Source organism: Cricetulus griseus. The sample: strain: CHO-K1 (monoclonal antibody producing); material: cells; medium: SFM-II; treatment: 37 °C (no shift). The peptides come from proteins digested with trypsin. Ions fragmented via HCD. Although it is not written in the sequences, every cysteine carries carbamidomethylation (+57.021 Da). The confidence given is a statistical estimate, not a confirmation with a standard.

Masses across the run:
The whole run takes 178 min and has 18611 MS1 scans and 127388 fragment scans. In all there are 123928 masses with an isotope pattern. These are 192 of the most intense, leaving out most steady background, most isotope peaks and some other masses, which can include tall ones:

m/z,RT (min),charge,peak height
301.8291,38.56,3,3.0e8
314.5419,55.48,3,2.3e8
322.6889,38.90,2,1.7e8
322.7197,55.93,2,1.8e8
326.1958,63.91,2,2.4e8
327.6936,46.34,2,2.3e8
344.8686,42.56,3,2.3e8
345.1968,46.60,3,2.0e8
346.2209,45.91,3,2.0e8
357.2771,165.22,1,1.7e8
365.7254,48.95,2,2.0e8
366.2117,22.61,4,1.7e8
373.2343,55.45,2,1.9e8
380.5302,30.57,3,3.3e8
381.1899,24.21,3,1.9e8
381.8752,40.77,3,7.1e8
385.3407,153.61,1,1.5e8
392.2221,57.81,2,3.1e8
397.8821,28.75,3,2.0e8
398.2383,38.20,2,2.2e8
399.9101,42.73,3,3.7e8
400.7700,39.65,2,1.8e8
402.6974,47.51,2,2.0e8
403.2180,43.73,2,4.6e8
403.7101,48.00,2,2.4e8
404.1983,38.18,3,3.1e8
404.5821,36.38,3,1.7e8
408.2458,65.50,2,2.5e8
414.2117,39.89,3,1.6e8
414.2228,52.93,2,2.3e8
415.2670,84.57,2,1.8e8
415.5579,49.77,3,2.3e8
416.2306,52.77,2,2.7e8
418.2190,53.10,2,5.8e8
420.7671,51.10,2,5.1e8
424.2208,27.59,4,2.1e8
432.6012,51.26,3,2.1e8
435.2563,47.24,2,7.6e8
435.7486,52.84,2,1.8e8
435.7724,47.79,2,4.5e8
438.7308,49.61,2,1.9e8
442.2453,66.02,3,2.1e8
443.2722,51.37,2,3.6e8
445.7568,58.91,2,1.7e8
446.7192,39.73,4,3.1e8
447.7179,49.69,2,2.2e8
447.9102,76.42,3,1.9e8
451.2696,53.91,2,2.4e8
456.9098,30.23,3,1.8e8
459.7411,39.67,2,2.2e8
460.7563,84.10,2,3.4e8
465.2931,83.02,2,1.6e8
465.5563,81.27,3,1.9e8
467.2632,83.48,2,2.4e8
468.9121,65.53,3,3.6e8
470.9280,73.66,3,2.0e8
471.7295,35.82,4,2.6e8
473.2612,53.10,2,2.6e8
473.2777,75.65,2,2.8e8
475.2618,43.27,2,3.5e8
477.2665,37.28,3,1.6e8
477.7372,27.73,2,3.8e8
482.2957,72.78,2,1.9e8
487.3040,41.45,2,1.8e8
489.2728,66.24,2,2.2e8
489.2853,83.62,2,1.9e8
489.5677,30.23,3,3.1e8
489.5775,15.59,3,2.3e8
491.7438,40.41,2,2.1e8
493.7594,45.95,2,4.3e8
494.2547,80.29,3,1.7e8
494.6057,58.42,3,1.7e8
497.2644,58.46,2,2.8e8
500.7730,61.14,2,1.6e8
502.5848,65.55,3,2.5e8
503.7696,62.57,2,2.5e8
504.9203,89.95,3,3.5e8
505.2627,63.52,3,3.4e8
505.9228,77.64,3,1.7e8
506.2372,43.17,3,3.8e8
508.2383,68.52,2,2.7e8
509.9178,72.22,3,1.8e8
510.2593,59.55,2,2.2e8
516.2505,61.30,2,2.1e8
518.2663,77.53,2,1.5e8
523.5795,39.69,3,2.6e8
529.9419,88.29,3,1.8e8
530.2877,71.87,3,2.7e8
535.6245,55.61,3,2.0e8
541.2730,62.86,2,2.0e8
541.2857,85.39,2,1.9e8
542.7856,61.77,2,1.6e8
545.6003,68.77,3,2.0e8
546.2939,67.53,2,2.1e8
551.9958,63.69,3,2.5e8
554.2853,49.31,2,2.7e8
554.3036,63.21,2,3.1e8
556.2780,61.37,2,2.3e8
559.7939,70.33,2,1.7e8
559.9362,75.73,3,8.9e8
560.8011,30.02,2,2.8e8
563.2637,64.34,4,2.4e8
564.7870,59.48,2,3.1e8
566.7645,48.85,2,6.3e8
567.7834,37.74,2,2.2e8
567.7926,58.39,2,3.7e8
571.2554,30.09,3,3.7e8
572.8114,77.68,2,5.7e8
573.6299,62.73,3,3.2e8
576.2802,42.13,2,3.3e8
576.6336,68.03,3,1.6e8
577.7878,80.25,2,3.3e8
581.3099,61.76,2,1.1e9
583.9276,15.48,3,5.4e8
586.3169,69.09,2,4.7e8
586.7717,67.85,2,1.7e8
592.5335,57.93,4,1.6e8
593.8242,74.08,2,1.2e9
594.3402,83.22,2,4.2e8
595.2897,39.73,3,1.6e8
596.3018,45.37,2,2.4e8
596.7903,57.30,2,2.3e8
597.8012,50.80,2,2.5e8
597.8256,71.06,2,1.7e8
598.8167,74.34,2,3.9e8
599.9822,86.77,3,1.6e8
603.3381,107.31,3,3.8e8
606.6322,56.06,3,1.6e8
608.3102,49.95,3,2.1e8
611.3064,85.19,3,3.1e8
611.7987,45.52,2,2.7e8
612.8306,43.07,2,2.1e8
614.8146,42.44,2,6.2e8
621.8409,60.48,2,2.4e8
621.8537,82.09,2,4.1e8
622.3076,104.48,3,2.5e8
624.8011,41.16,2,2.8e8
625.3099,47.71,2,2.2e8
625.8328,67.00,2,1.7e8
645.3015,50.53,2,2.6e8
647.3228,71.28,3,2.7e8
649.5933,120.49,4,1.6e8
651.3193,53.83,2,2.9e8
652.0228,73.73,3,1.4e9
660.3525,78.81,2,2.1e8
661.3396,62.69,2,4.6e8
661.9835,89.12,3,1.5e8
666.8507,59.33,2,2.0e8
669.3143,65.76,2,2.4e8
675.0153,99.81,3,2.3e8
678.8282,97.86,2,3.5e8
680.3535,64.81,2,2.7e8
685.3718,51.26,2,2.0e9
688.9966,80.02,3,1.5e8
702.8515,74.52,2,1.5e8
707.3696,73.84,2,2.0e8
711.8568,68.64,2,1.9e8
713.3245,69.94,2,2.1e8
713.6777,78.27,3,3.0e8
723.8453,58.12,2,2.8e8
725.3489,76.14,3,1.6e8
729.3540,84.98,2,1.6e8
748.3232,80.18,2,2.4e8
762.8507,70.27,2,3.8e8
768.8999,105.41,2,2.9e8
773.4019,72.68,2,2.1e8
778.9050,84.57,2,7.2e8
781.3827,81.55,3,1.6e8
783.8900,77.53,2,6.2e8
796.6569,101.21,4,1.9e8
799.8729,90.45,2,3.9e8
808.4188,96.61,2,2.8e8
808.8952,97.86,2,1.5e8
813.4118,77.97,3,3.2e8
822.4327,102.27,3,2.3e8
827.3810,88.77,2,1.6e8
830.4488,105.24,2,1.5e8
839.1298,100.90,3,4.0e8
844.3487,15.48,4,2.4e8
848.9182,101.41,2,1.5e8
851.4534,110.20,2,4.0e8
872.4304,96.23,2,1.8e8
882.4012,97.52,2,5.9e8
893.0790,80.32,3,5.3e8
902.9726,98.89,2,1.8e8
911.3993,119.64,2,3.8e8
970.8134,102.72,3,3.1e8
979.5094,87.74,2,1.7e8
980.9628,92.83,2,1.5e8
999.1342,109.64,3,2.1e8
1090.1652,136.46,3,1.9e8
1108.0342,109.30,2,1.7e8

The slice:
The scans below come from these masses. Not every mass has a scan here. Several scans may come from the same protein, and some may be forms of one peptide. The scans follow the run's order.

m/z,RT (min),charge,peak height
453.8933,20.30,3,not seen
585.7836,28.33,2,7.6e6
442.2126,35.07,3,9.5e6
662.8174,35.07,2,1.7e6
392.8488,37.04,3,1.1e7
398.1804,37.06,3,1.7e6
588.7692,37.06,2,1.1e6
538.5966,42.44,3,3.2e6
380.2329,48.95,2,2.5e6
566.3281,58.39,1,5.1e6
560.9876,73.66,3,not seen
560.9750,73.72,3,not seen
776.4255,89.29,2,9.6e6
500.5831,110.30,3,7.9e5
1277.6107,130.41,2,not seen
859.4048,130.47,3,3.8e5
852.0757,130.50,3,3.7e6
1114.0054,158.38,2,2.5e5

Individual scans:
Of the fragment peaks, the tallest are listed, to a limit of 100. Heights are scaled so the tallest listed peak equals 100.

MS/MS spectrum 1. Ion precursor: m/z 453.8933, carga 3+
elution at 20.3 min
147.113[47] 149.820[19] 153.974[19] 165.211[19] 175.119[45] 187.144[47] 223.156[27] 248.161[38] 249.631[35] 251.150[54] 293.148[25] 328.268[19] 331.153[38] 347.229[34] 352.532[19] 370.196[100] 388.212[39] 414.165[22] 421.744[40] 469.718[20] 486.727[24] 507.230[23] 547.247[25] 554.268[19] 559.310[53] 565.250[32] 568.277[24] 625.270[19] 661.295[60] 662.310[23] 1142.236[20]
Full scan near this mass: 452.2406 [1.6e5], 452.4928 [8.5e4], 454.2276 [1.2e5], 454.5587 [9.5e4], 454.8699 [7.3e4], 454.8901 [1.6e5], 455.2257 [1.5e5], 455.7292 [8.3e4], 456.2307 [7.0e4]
Peak labels:
370.196 b3-H2O
251.150 b2
559.310 y5
147.113 y1
388.212 b3
248.161 y2
347.229 y3
223.156 a2
507.230 b10++
414.165 int PGGSD
Match: HLHPGGSDPDVTK
How sure: very strong
Source protein: Small kinetochore-associated protein (Knstrn, A0A9J7G673)

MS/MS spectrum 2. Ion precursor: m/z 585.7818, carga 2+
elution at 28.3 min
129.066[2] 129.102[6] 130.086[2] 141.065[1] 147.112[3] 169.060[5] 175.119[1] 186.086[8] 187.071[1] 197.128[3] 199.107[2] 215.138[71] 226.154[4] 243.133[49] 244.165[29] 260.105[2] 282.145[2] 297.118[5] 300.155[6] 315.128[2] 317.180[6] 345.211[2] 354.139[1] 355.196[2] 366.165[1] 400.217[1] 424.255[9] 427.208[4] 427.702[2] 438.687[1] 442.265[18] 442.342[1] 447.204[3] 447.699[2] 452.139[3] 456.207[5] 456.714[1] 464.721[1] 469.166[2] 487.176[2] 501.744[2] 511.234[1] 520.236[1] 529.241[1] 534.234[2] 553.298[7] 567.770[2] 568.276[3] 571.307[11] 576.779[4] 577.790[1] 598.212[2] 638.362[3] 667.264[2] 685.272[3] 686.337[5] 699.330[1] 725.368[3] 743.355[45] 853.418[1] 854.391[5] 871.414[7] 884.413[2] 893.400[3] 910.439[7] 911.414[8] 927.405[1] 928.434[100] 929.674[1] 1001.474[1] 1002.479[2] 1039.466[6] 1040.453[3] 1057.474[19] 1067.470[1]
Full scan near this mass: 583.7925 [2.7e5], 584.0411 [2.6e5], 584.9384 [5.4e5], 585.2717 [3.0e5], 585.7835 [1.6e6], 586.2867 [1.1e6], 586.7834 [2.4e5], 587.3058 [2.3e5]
Peak labels:
928.434 y9
215.138 a2
243.133 b2
743.355 y7
244.165 y2
1057.474 y10
442.265 y4
571.307 y5
424.255 y4-H2O
186.086 int GQ
911.414 y9-NH3
553.298 y5-H2O
871.414 y8
1039.466 y10-H2O
129.102 y1-H2O
300.155 b3
297.118 int EGQ-H2O
686.337 y6
169.060 int EG-H2O
854.391 y8-NH3
456.207 y9-NH3++
427.208 y8-H2O++
226.154 y2-H2O
576.779 prec-H2O++
1040.453 y10-NH3
147.112 y1
315.128 int EGQ
345.211 y3
130.086 y1-NH3
199.107 int PT
282.145 b3-H2O
927.405 b9
464.721 y9++
187.071 int EG
529.241 y10++
520.236 y10-H2O++
Match: LEGQGDEPTPK
How sure: very strong
Source protein: Protein SGT1 homolog (Sugt1, A0A8C2MWC2)

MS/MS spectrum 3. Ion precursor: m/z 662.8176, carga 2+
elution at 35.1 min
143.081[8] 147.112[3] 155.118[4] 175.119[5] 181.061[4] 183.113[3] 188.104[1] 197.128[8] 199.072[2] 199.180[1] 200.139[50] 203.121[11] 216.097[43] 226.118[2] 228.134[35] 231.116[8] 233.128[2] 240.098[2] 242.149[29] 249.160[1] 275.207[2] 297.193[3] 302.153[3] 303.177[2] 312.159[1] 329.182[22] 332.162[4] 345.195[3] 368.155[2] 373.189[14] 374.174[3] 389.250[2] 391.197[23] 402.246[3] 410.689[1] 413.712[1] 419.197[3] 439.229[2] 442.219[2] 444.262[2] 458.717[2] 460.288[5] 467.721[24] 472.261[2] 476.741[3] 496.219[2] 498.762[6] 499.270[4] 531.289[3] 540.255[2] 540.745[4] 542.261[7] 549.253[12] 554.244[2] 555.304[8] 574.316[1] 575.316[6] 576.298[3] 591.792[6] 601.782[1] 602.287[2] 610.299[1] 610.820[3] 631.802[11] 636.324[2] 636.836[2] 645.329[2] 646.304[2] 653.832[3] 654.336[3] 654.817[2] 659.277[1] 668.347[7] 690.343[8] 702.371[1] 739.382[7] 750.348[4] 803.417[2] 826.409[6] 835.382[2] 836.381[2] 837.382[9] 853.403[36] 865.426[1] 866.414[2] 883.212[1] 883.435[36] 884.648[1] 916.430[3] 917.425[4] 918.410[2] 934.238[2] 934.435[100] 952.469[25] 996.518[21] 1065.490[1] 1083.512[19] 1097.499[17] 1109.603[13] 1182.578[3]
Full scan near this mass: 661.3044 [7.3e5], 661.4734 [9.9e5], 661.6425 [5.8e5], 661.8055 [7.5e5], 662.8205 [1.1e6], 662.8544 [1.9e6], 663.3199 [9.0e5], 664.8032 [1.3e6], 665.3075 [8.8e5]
Peak labels:
934.435 y8
200.139 a2
228.134 b2
467.721 y8++
391.197 b3
1097.499 y9
373.189 b3-H2O
549.253 y9++
837.382 y7
175.119 y1
750.348 y6
332.162 y5++
540.745 y9-NH3++
374.174 b3-NH3
419.197 y7++
916.430 y8-H2O
458.717 y8-H2O++
439.229 y3
659.277 int PSSSHY
Match: NLYPSSSHYTR
How sure: very strong
Source protein: Protein SGT1 homolog (Sugt1, A0A8C2MWC2)
Probably co-isolated: AAVMVYDDANKK, charge 2, m/z 662.82; its peaks: b2 143.081, y1 147.112, b3 242.149, y2 275.207, y3 389.250, y4 460.288, b5 472.261, y5 575.316, y6 690.343, y7 853.403, y8 952.469, y9 1083.512, y10 1182.578

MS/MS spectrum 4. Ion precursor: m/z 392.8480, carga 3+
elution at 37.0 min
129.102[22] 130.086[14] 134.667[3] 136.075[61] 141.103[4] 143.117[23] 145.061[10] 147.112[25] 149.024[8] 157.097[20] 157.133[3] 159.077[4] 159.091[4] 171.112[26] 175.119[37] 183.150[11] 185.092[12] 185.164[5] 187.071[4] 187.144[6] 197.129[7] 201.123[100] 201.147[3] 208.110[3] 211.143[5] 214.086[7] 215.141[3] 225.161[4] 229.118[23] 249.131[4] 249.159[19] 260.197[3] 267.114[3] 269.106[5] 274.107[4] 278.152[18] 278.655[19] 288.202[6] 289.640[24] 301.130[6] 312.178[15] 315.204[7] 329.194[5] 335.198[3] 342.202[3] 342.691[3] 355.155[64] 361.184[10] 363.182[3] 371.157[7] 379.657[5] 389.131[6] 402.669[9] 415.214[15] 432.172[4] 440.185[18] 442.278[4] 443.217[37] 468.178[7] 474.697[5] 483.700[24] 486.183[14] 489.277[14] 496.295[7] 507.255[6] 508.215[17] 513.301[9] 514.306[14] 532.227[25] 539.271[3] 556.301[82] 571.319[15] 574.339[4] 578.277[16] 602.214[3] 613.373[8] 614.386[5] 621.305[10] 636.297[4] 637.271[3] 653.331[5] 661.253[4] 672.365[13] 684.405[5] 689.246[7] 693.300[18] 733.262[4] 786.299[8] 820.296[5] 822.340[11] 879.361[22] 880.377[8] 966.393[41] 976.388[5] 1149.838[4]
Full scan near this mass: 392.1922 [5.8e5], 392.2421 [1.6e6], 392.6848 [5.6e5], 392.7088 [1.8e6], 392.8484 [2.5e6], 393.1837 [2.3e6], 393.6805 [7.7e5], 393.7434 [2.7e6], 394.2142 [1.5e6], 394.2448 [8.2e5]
Peak labels:
355.155 y9+++
136.075 Imm-Y
966.393 y8
147.112 y1
532.227 y9++
483.700 y8++
289.640 y4++
129.102 y1-H2O
879.361 y7
278.152 y2
440.185 y7++
693.300 y5
578.277 y4
415.214 y3
486.183 int PSGED
130.086 y1-NH3
183.150 a2
822.340 y6
402.669 y6-H2O++
371.157 int PSGE
389.131 int SGED
474.697 y8-H2O++
211.143 b2
208.110 y3++
Match: LPSGEDYHMK
How sure: very strong
Source protein: Protein SGT1 homolog (Sugt1, A0A8C2MWC2)

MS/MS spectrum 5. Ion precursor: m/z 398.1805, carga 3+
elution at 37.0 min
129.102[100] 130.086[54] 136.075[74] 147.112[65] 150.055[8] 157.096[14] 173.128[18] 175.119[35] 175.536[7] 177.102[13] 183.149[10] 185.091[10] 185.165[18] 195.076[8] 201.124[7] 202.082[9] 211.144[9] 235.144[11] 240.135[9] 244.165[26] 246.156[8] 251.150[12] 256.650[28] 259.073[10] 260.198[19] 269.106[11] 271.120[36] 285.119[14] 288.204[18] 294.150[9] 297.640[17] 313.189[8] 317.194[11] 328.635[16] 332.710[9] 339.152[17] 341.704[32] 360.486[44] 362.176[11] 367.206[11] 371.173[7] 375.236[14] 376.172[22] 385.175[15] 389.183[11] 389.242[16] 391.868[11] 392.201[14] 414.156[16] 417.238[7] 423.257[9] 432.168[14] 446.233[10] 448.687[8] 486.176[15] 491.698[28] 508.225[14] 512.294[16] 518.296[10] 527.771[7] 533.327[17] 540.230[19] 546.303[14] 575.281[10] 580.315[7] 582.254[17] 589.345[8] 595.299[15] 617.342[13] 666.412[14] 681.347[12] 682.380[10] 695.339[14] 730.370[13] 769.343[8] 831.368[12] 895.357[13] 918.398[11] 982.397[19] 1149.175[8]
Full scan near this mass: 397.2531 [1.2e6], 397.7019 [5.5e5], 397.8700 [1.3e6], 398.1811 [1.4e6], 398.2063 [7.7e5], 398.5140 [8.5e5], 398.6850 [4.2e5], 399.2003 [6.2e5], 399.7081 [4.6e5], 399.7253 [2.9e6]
Compared with scan 4, this peptide measures about 16.00 Da heavier. The peaks in common include scan 4's b2 and y1. Shifted by that mass, divided by the ion's charge: that scan's y2 to 294.150, y4++ to 297.640, y7 to 895.357, y8 to 982.397, y8++ to 491.698.
Peak labels:
129.102 y1-H2O
136.075 Imm-Y
147.112 y1
130.086 y1-NH3
360.486 y9+++
491.698 y8++
982.397 y8
540.230 y9++
297.640 y4++
508.225 y9-CH4SO++
895.357 y7
831.368 y7-CH4SO
918.398 y8-CH4SO
183.149 a2
294.150 y2
211.144 b2
Match: LPSGEDYHM(+15.99)K
How sure: very strong
Source protein: Protein SGT1 homolog (Sugt1, A0A8C2MWC2)
Probably co-isolated: FRELAEEAAR, charge 3, m/z 397.87; its peaks: y1 175.119, y2 246.156, y3 317.194, y4 446.233, b4 546.303, y5 575.281, b5 617.342

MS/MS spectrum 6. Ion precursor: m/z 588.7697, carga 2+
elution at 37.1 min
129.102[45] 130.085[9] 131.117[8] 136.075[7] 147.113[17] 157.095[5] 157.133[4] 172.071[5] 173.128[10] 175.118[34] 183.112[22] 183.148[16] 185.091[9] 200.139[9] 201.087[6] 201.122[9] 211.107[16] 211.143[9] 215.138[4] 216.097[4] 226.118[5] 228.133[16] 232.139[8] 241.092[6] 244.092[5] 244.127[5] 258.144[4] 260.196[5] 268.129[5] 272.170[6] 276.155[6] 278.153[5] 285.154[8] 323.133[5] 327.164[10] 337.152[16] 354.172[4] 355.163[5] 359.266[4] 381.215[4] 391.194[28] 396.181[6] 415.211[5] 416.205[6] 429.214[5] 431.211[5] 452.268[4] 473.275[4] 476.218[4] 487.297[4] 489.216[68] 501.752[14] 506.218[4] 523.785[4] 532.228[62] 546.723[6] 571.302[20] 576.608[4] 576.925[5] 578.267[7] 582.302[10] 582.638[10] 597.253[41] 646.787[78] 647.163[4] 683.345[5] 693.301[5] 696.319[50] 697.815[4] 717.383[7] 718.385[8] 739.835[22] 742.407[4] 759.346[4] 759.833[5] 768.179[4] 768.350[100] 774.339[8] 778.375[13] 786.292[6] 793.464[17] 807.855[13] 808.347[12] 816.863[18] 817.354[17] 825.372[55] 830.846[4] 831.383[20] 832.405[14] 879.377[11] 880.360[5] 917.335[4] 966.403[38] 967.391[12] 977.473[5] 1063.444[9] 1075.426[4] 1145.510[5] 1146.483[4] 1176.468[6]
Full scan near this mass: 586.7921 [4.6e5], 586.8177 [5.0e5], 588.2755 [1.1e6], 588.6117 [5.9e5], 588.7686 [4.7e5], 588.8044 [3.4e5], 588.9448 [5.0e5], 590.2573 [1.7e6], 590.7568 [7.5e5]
Same neutral mass as scan 4, in a different charge state and at about the same time. The peaks in common include that scan's y1, y2, y3, y4, y5, y7, y8 and y9++.
Peak labels:
532.228 y9++
129.102 y1-H2O
966.403 y8
147.113 y1
183.148 a2
879.377 y7
130.085 y1-NH3
211.143 b2
1063.444 y9
136.075 Imm-Y
578.267 y4
693.301 y5
415.211 y3
278.153 y2
Match: LPSGEDYHMK
How sure: very strong
Source protein: Protein SGT1 homolog (Sugt1, A0A8C2MWC2)

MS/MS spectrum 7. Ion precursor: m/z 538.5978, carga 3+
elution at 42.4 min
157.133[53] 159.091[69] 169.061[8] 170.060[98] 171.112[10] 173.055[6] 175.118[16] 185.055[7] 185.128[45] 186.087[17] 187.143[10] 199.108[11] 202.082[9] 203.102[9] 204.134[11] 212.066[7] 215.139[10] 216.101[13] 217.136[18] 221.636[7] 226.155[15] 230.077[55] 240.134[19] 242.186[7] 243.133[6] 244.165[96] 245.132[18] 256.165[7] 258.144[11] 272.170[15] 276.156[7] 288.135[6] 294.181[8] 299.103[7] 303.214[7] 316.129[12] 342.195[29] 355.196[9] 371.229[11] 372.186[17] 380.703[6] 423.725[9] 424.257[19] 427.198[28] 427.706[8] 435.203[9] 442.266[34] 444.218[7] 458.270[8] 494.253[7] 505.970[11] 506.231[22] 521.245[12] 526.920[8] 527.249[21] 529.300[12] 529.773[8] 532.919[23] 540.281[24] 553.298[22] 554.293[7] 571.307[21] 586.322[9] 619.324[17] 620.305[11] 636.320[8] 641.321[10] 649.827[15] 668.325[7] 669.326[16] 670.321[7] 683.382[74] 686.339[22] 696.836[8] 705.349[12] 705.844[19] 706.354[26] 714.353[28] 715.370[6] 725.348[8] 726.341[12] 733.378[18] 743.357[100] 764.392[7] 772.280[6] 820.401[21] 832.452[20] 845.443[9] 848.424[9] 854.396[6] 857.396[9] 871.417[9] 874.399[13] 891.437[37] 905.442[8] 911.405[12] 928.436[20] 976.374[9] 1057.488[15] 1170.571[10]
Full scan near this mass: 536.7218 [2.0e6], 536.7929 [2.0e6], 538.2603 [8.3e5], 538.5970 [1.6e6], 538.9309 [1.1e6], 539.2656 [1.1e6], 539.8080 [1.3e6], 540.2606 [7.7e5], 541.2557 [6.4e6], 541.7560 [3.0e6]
Relative to scan 2, this peptide measures about 443.22 Da heavier. Shared peaks include scan 2's y2, y4, y5, y7 and y10.
Peak labels:
743.357 y7
244.165 y2
159.091 Imm-W
442.266 y4
714.353 y13++
427.198 b3-NH3
540.281 b4-NH3
532.919 prec-NH3+++
553.298 y5-H2O
686.339 b5
571.307 y5
928.436 b8
424.257 y4-H2O
240.134 int EK-H2O
705.844 y13-NH3++
186.087 int GQ
372.186 b6++
669.326 b5-NH3
1057.488 y10
649.827 y12++
226.155 y2-H2O
705.349 y13-H2O++
911.405 y9-NH3
316.129 b2
726.341 b6-NH3
371.229 int EKL
258.144 int EK
199.108 int PT
641.321 y12-NH3++
171.112 int PT-CO
215.139 int LE-CO
1170.571 y11
871.417 b7
725.348 b6-H2O
427.706 b7-NH3++
444.218 b3
668.325 y6-H2O
242.186 int KL
554.293 y5-NH3
221.636 y4++
288.135 a2
173.055 int GD
854.396 b7-NH3
243.133 int LE
Match: WEKLEGQGDEPTPK
How sure: very strong
Source protein: Protein SGT1 homolog (Sugt1, A0A8C2MWC2)

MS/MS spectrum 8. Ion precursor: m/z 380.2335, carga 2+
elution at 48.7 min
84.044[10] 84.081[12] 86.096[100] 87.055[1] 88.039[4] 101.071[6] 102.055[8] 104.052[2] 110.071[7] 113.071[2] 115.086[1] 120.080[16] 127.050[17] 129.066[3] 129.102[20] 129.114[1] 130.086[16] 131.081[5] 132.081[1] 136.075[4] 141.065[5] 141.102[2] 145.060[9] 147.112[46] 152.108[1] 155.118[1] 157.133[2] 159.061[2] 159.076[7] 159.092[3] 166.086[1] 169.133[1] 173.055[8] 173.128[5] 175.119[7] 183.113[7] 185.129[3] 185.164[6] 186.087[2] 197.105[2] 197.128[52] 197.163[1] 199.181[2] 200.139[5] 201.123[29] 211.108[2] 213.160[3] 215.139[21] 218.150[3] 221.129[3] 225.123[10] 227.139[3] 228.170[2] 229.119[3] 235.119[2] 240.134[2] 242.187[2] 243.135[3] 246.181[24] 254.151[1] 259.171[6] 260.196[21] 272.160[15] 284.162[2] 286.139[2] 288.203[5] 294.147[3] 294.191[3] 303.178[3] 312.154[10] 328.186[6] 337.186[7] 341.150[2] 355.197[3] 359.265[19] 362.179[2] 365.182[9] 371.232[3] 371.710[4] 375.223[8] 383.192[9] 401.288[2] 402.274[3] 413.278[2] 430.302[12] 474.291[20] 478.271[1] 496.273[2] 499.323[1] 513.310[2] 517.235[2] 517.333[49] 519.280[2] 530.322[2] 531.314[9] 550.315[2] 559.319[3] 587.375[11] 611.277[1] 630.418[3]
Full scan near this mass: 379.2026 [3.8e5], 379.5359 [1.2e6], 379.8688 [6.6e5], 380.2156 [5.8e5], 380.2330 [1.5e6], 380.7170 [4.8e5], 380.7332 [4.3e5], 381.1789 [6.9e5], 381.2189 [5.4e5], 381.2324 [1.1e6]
Peak labels:
86.096 Imm-L/I
517.333 y5
147.112 y1
201.123 int LS
246.181 y2
215.139 a2
129.102 y1-H2O
359.265 y3
130.086 y1-NH3
272.160 int LSA
84.081 Imm-K-NH3
430.302 y4
225.123 b2-H2O
312.154 b3-H2O
84.044 Imm-E-H2O
383.192 b4-H2O
102.055 a1
183.113 int LS-H2O
159.076 int SA
259.171 y5++
185.164 int LV-CO
131.081 int SA-CO
141.065 int SA-H2O
173.128 int LS-CO
630.418 y6
243.135 b2
371.232 prec-H2O++
213.160 int LV
185.129 int AL
228.170 y2-H2O
496.273 b5-H2O
157.133 int AL-CO
413.278 y4-NH3
254.151 int LSA-H2O
499.323 y5-H2O
Match: ELSALVK
How sure: strong
Source protein: Protein SGT1 homolog (Sugt1, A0A8C2MWC2)
Probably co-isolated: GDIVDIK, charge 2, m/z 380.21; its peaks: b2 173.055, y2 260.196, b3 286.139, y3 375.223, y4 474.291, y5 587.375

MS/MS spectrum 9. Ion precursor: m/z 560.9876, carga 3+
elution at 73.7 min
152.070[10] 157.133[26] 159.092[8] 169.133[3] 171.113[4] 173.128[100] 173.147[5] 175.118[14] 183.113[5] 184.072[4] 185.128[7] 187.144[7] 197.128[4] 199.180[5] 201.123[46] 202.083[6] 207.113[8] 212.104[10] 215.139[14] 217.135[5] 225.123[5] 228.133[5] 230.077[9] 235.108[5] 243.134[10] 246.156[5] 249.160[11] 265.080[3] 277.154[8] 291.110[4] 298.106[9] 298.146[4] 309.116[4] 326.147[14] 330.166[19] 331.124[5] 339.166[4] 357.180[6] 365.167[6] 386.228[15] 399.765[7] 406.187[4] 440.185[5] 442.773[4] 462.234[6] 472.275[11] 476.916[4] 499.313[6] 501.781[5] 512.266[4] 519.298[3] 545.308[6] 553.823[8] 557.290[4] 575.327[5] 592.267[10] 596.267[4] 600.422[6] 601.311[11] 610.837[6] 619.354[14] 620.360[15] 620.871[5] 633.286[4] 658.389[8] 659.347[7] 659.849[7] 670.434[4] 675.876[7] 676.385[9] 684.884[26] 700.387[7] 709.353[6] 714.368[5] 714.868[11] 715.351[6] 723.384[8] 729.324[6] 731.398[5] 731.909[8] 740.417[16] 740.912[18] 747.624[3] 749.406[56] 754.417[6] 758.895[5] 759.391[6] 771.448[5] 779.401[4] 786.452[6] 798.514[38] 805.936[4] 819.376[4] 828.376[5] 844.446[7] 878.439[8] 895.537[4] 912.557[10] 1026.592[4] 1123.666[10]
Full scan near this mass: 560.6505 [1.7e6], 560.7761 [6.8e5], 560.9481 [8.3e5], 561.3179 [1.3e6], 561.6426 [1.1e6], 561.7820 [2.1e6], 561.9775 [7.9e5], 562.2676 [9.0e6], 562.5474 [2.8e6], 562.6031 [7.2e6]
Peak labels:
173.128 a2
201.123 b2
798.514 y7
330.166 b3
740.912 y13++ isotope
740.417 y13++
326.147 int NPN
619.354 y11++
1123.666 y10
912.557 y8
731.909 y13-NH3++
553.823 y10-NH3++
399.765 y7++
600.422 y5
759.391 b14-NH3++ isotope
610.837 y11-NH3++
357.180 int ELN
440.185 int NPNN
183.113 b2-H2O
758.895 b14-NH3++
731.398 y13-H2O++
557.290 b5
339.166 int ELN-H2O
1026.592 y9
895.537 y8-NH3
Match: SLELNPNNPTAILRK picked at isotope +1
How sure: very strong
Source protein: Protein SGT1 homolog (Sugt1, A0A8C2MWC2)

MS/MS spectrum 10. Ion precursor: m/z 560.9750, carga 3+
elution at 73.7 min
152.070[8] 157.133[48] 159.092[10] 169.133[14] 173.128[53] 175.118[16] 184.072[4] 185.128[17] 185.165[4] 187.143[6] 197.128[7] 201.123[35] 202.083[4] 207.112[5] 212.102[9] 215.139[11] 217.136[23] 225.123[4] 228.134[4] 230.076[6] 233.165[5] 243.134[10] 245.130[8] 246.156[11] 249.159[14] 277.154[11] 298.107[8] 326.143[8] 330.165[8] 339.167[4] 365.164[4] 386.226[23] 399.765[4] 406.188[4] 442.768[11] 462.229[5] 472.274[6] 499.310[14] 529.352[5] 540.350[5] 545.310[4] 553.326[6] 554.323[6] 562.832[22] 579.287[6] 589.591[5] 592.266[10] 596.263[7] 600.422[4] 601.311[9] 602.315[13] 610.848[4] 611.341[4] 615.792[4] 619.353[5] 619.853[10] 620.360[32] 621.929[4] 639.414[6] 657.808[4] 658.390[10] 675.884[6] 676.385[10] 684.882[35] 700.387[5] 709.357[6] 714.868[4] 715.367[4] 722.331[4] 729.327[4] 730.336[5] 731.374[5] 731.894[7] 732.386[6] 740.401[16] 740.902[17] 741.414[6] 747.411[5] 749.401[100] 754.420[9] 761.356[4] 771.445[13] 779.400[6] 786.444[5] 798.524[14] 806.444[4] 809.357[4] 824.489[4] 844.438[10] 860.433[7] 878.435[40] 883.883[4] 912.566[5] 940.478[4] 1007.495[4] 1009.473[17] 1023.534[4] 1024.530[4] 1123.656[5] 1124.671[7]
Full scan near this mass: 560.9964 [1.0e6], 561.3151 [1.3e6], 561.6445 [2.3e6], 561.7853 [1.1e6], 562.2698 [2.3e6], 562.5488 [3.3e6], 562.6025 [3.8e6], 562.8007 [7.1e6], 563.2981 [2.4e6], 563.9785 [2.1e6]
Peak labels:
173.128 a2
201.123 b2
562.832 y10++
740.902 y13++
798.524 y7
676.385 y12++
619.853 y11++
330.165 b3
731.894 y13-H2O++
732.386 y13-NH3++
912.566 y8
600.422 y5
611.341 y11-NH3++
610.848 y11-H2O++
399.765 y7++
Match: SLELNPN(+0.98)NPTAILRK
How sure: weak
Not ruled out: SLELN(+0.98)PNNPTAILRK (weak)
Positional isomers that this scan does not fully resolve.
Source protein: Protein SGT1 homolog (Sugt1, A0A8C2MWC2)

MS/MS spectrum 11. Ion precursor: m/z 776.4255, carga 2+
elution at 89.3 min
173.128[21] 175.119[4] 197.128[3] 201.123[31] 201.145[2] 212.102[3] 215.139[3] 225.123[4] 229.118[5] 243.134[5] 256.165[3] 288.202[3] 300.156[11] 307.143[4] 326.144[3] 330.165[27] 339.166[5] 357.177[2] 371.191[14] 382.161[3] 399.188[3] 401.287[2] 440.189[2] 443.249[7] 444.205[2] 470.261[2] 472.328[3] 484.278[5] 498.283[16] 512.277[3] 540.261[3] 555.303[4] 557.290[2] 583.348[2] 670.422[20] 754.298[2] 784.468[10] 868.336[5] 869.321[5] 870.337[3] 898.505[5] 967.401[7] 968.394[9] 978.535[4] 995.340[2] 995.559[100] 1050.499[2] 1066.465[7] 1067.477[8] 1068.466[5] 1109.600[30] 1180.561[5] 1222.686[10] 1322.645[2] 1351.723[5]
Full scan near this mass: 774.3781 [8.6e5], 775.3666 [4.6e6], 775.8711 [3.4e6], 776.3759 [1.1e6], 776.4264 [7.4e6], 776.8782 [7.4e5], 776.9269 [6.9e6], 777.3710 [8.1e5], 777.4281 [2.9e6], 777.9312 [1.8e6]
Peak labels:
995.559 y9
201.123 b2
1109.600 y10
330.165 b3
173.128 a2
670.422 y6
498.283 y9++
1222.686 y11
784.468 y7
443.249 b4
1351.723 y12
243.134 int LE
898.505 y8
339.166 int ELN-H2O
978.535 y9-NH3
555.303 y10++
175.119 y1
225.123 int LE-H2O
288.202 y2
326.144 int NPN
472.328 y4
215.139 int LE-CO
540.261 b5-NH3
212.102 int NP
470.261 int LELN
401.287 y3
440.189 int NPNN
557.290 b5
357.177 int ELN
Match: SLELNPNNPTAILR
How sure: very strong
Source protein: Protein SGT1 homolog (Sugt1, A0A8C2MWC2)

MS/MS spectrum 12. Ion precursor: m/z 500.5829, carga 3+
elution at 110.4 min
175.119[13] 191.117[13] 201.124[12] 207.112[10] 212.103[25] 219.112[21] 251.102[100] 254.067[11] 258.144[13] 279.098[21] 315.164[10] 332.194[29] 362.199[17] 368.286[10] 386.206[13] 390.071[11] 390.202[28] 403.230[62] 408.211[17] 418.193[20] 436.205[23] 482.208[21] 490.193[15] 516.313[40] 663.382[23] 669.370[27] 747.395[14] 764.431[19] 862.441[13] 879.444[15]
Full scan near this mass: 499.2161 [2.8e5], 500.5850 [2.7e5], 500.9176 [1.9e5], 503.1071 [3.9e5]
Peak labels:
251.102 a2
403.230 y4
516.313 y5
332.194 y3
663.382 y6
279.098 b2
764.431 y7
490.193 b5-H2O
258.144 y2-NH3
386.206 y4-NH3
315.164 y3-NH3
Match: DYASALDTFIAGQK
How sure: very strong
Source protein: Protein SGT1 homolog (Sugt1, A0A8C2MWC2)

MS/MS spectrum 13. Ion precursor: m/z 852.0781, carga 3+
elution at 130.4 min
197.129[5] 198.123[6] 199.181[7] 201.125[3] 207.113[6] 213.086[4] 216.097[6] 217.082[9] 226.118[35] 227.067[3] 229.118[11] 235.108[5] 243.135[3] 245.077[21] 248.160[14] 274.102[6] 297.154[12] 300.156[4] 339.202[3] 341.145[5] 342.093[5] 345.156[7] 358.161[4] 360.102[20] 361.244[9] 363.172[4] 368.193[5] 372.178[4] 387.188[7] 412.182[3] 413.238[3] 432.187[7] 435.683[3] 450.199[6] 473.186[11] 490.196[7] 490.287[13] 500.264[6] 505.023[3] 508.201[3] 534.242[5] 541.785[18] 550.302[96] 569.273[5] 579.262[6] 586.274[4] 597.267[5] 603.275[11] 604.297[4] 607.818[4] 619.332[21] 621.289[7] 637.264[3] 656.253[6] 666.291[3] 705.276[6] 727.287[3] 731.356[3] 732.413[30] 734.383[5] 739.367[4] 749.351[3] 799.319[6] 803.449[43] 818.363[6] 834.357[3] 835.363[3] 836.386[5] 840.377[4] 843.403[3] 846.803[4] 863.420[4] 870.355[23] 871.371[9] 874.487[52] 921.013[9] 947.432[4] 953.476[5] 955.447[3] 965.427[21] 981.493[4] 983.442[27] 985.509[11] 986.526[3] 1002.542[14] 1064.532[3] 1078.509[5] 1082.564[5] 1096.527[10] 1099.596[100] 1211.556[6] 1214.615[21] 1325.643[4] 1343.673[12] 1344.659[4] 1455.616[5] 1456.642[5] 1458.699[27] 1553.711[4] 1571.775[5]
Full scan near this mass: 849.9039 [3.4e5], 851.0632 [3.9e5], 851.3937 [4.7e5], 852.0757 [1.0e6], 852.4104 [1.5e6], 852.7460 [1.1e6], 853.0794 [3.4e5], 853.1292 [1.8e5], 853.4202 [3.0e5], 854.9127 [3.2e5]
Peak labels:
1099.596 y10
550.302 y10++
874.487 y8
803.449 y7
226.118 int PQ
732.413 y6
983.442 b9
1458.699 y13
870.355 b8
245.077 int DE
619.332 y5
965.427 b9-H2O
1214.615 y11
360.102 int DED
541.785 y10-NH3++
1002.542 y9
248.160 y2
490.287 y4
1343.673 y12
297.154 int PQA
473.186 int IDED
985.509 y9-NH3
229.118 int ID
1096.527 b10
217.082 int DE-CO
361.244 y3
432.187 b4-H2O
345.156 b3-H2O
387.188 int SDAL
799.319 b7
207.113 a2
216.097 int SQ
198.123 int PQ-CO
450.199 b4
1211.556 b11
274.102 int SDA
579.262 b5-H2O
1078.509 b10-H2O
597.267 b5
1571.775 y14
368.193 int PQAA
341.145 int DPQ
569.273 a5
1455.616 b13
1082.564 y10-NH3
342.093 int DED-H2O
235.108 b2
1325.643 y12-H2O
300.156 int DAL
607.818 y11++
372.178 int LEE
358.161 int IDE
363.172 b3
213.086 int DP
413.238 int DALI
666.291 b6-H2O
731.356 y20+++
955.447 a9
201.125 int ID-CO
243.135 int LE
412.182 int DPQA
227.067 int DE-H2O
Match: FSQSFSDALIDEDPQAALEELTK
How sure: very strong
Source protein: Protein SGT1 homolog (Sugt1, A0A8C2MWC2)

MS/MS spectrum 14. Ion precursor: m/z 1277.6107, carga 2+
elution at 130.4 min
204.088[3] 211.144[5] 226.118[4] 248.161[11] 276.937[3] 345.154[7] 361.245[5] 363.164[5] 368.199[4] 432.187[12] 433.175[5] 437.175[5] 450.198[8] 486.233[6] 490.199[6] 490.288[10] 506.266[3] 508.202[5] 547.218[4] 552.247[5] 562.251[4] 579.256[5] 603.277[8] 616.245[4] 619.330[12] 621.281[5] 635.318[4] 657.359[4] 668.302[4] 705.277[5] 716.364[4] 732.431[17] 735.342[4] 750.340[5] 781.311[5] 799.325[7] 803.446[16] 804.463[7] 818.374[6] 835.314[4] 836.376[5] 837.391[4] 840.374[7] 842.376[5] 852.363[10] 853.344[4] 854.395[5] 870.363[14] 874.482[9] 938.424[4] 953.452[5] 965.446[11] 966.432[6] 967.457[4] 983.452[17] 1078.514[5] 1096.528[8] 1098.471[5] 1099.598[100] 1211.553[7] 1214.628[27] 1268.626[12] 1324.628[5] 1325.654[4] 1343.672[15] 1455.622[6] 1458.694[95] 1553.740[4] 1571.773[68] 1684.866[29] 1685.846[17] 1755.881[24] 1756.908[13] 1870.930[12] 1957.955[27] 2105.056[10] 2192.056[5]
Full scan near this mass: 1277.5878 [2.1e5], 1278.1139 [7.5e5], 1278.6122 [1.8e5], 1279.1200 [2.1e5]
The same neutral mass as scan 13, at another charge and at about the same time. The peaks in common include that scan's y5, y7, y8, y10, y11, y12, y13 and y14.
Peak labels:
1099.598 y10
1458.694 y13
1571.773 y14
1684.866 y15
1957.955 y18
1214.628 y11
1755.881 y16
983.452 b9
803.446 y7
1343.672 y12
870.363 b8
1268.626 prec-H2O++
432.187 b4-H2O
619.330 y5
1870.930 y17
965.446 b9-H2O
248.161 y2
852.363 b8-H2O
490.288 y4
2105.056 y19
874.482 y8
450.198 b4
1096.528 b10
799.325 b7
1211.553 b11
345.154 b3-H2O
966.432 b9-NH3
1455.622 b13
361.245 y3
1078.514 b10-H2O
579.256 b5-H2O
2192.056 y20
363.164 b3
433.175 b4-NH3
781.311 b7-H2O
1325.654 y12-H2O
853.344 b8-NH3
226.118 int PQ
Match: FSQSFSDALIDEDPQAALEELTK
How sure: very strong
Source protein: Protein SGT1 homolog (Sugt1, A0A8C2MWC2)

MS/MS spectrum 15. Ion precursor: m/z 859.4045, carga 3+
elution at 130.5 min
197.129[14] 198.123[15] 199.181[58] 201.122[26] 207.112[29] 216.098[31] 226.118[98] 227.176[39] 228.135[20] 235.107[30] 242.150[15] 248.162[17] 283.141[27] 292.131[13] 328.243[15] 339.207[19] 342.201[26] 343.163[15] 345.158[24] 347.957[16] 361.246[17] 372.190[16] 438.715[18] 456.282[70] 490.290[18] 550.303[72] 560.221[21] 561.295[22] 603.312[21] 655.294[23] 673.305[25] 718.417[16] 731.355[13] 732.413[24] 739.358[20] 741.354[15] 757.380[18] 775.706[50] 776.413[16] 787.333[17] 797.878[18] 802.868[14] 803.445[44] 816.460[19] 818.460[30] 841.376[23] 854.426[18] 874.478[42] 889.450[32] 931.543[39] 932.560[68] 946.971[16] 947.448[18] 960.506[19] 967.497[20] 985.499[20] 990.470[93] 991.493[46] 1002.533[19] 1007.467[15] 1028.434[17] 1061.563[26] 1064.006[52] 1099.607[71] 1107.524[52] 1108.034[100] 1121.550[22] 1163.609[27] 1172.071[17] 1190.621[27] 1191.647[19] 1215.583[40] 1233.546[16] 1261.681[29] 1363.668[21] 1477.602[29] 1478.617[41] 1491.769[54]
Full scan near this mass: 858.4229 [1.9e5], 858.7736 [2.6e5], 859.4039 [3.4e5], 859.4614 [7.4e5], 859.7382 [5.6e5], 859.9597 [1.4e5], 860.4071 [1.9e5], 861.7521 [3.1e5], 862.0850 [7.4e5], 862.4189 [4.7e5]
Relative to scan 13, this peptide measures about 21.98 Da heavier. The peaks in common include scan 13's y3, y4, y6, y7, y8, y9, y10 and y10++. Moved by the same mass: that scan's b11 to 1233.546, b13 to 1477.602.
Peak labels:
1108.034 y20++ isotope
990.470 y18++
550.303 y10++
1099.607 y10
1107.524 y20++
1064.006 y19++
803.445 y7
874.478 y8
1478.617 b13 isotope
889.450 y16++
235.107 b2
207.112 a2
1477.602 b13
345.158 b3-H2O
732.413 y6
1002.533 y9
490.290 y4
248.162 y2
361.246 y3
1233.546 b11
946.971 y17++
Match: FSQSFSDALIDEDPQAALEELTK and a sodium ion in place of a proton (+21.982 Da), position not fixed by the fragments
How sure: strong
Source protein: Protein SGT1 homolog (Sugt1, A0A8C2MWC2)

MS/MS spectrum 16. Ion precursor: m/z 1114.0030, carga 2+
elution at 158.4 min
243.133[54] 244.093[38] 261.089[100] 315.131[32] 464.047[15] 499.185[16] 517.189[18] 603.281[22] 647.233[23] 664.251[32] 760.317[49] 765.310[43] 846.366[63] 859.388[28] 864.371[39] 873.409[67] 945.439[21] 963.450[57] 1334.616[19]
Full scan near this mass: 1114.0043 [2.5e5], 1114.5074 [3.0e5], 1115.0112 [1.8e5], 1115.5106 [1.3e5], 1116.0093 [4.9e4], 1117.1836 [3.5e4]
Peak labels:
261.089 y2-H2O
846.366 b8-H2O
963.450 b9
243.133 int LE
765.310 b7
864.371 b8
244.093 b2
315.131 b3
664.251 b6
647.233 b6-NH3
945.439 b9-H2O
1334.616 b12
517.189 b5
499.185 b5-H2O
Match: DQASDFTVVLEEMEQLLEM
How sure: strong
Source protein: Small kinetochore-associated protein (Knstrn, A0A9J7G673)

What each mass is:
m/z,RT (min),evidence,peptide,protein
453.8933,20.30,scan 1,HLHPGGSDPDVTK,Knstrn
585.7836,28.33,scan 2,LEGQGDEPTPK,Sugt1
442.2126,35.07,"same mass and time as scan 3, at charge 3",NLYPSSSHYTR,Sugt1
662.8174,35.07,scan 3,NLYPSSSHYTR,Sugt1
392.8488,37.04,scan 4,LPSGEDYHMK,Sugt1
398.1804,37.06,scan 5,LPSGEDYHM(+15.99)K,Sugt1
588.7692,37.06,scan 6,LPSGEDYHMK,Sugt1
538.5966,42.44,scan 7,WEKLEGQGDEPTPK,Sugt1
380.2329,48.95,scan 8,ELSALVK,Sugt1
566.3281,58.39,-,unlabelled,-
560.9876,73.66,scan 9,SLELNPNNPTAILRK picked at isotope +1,Sugt1
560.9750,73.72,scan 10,SLELNPN(+0.98)NPTAILRK (site uncertain),Sugt1
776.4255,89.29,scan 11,SLELNPNNPTAILR,Sugt1
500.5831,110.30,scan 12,DYASALDTFIAGQK,Sugt1
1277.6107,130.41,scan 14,FSQSFSDALIDEDPQAALEELTK,Sugt1
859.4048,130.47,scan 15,FSQSFSDALIDEDPQAALEELTK with a sodium ion in place of a proton (+21.982 Da) (unlocalised),Sugt1
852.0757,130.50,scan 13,FSQSFSDALIDEDPQAALEELTK,Sugt1
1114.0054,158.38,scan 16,DQASDFTVVLEEMEQLLEM,Knstrn

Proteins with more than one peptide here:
- Scans 1 and 16: 2 peptides of Small kinetochore-associated protein (Knstrn, A0A9J7G673). These scans cover residues 122-134 and 294-312 of its 312 residues.
- Scans 2, 3, 4, 5, 6, 7, 8, 9, 10, 11, 12, 13, 14 and 15: 9 peptides of Protein SGT1 homolog (Sugt1, A0A8C2MWC2). These scans cover residues 14-36, 71-85, 94-107, 176-192, 225-238 and 246-256 of its 336 residues.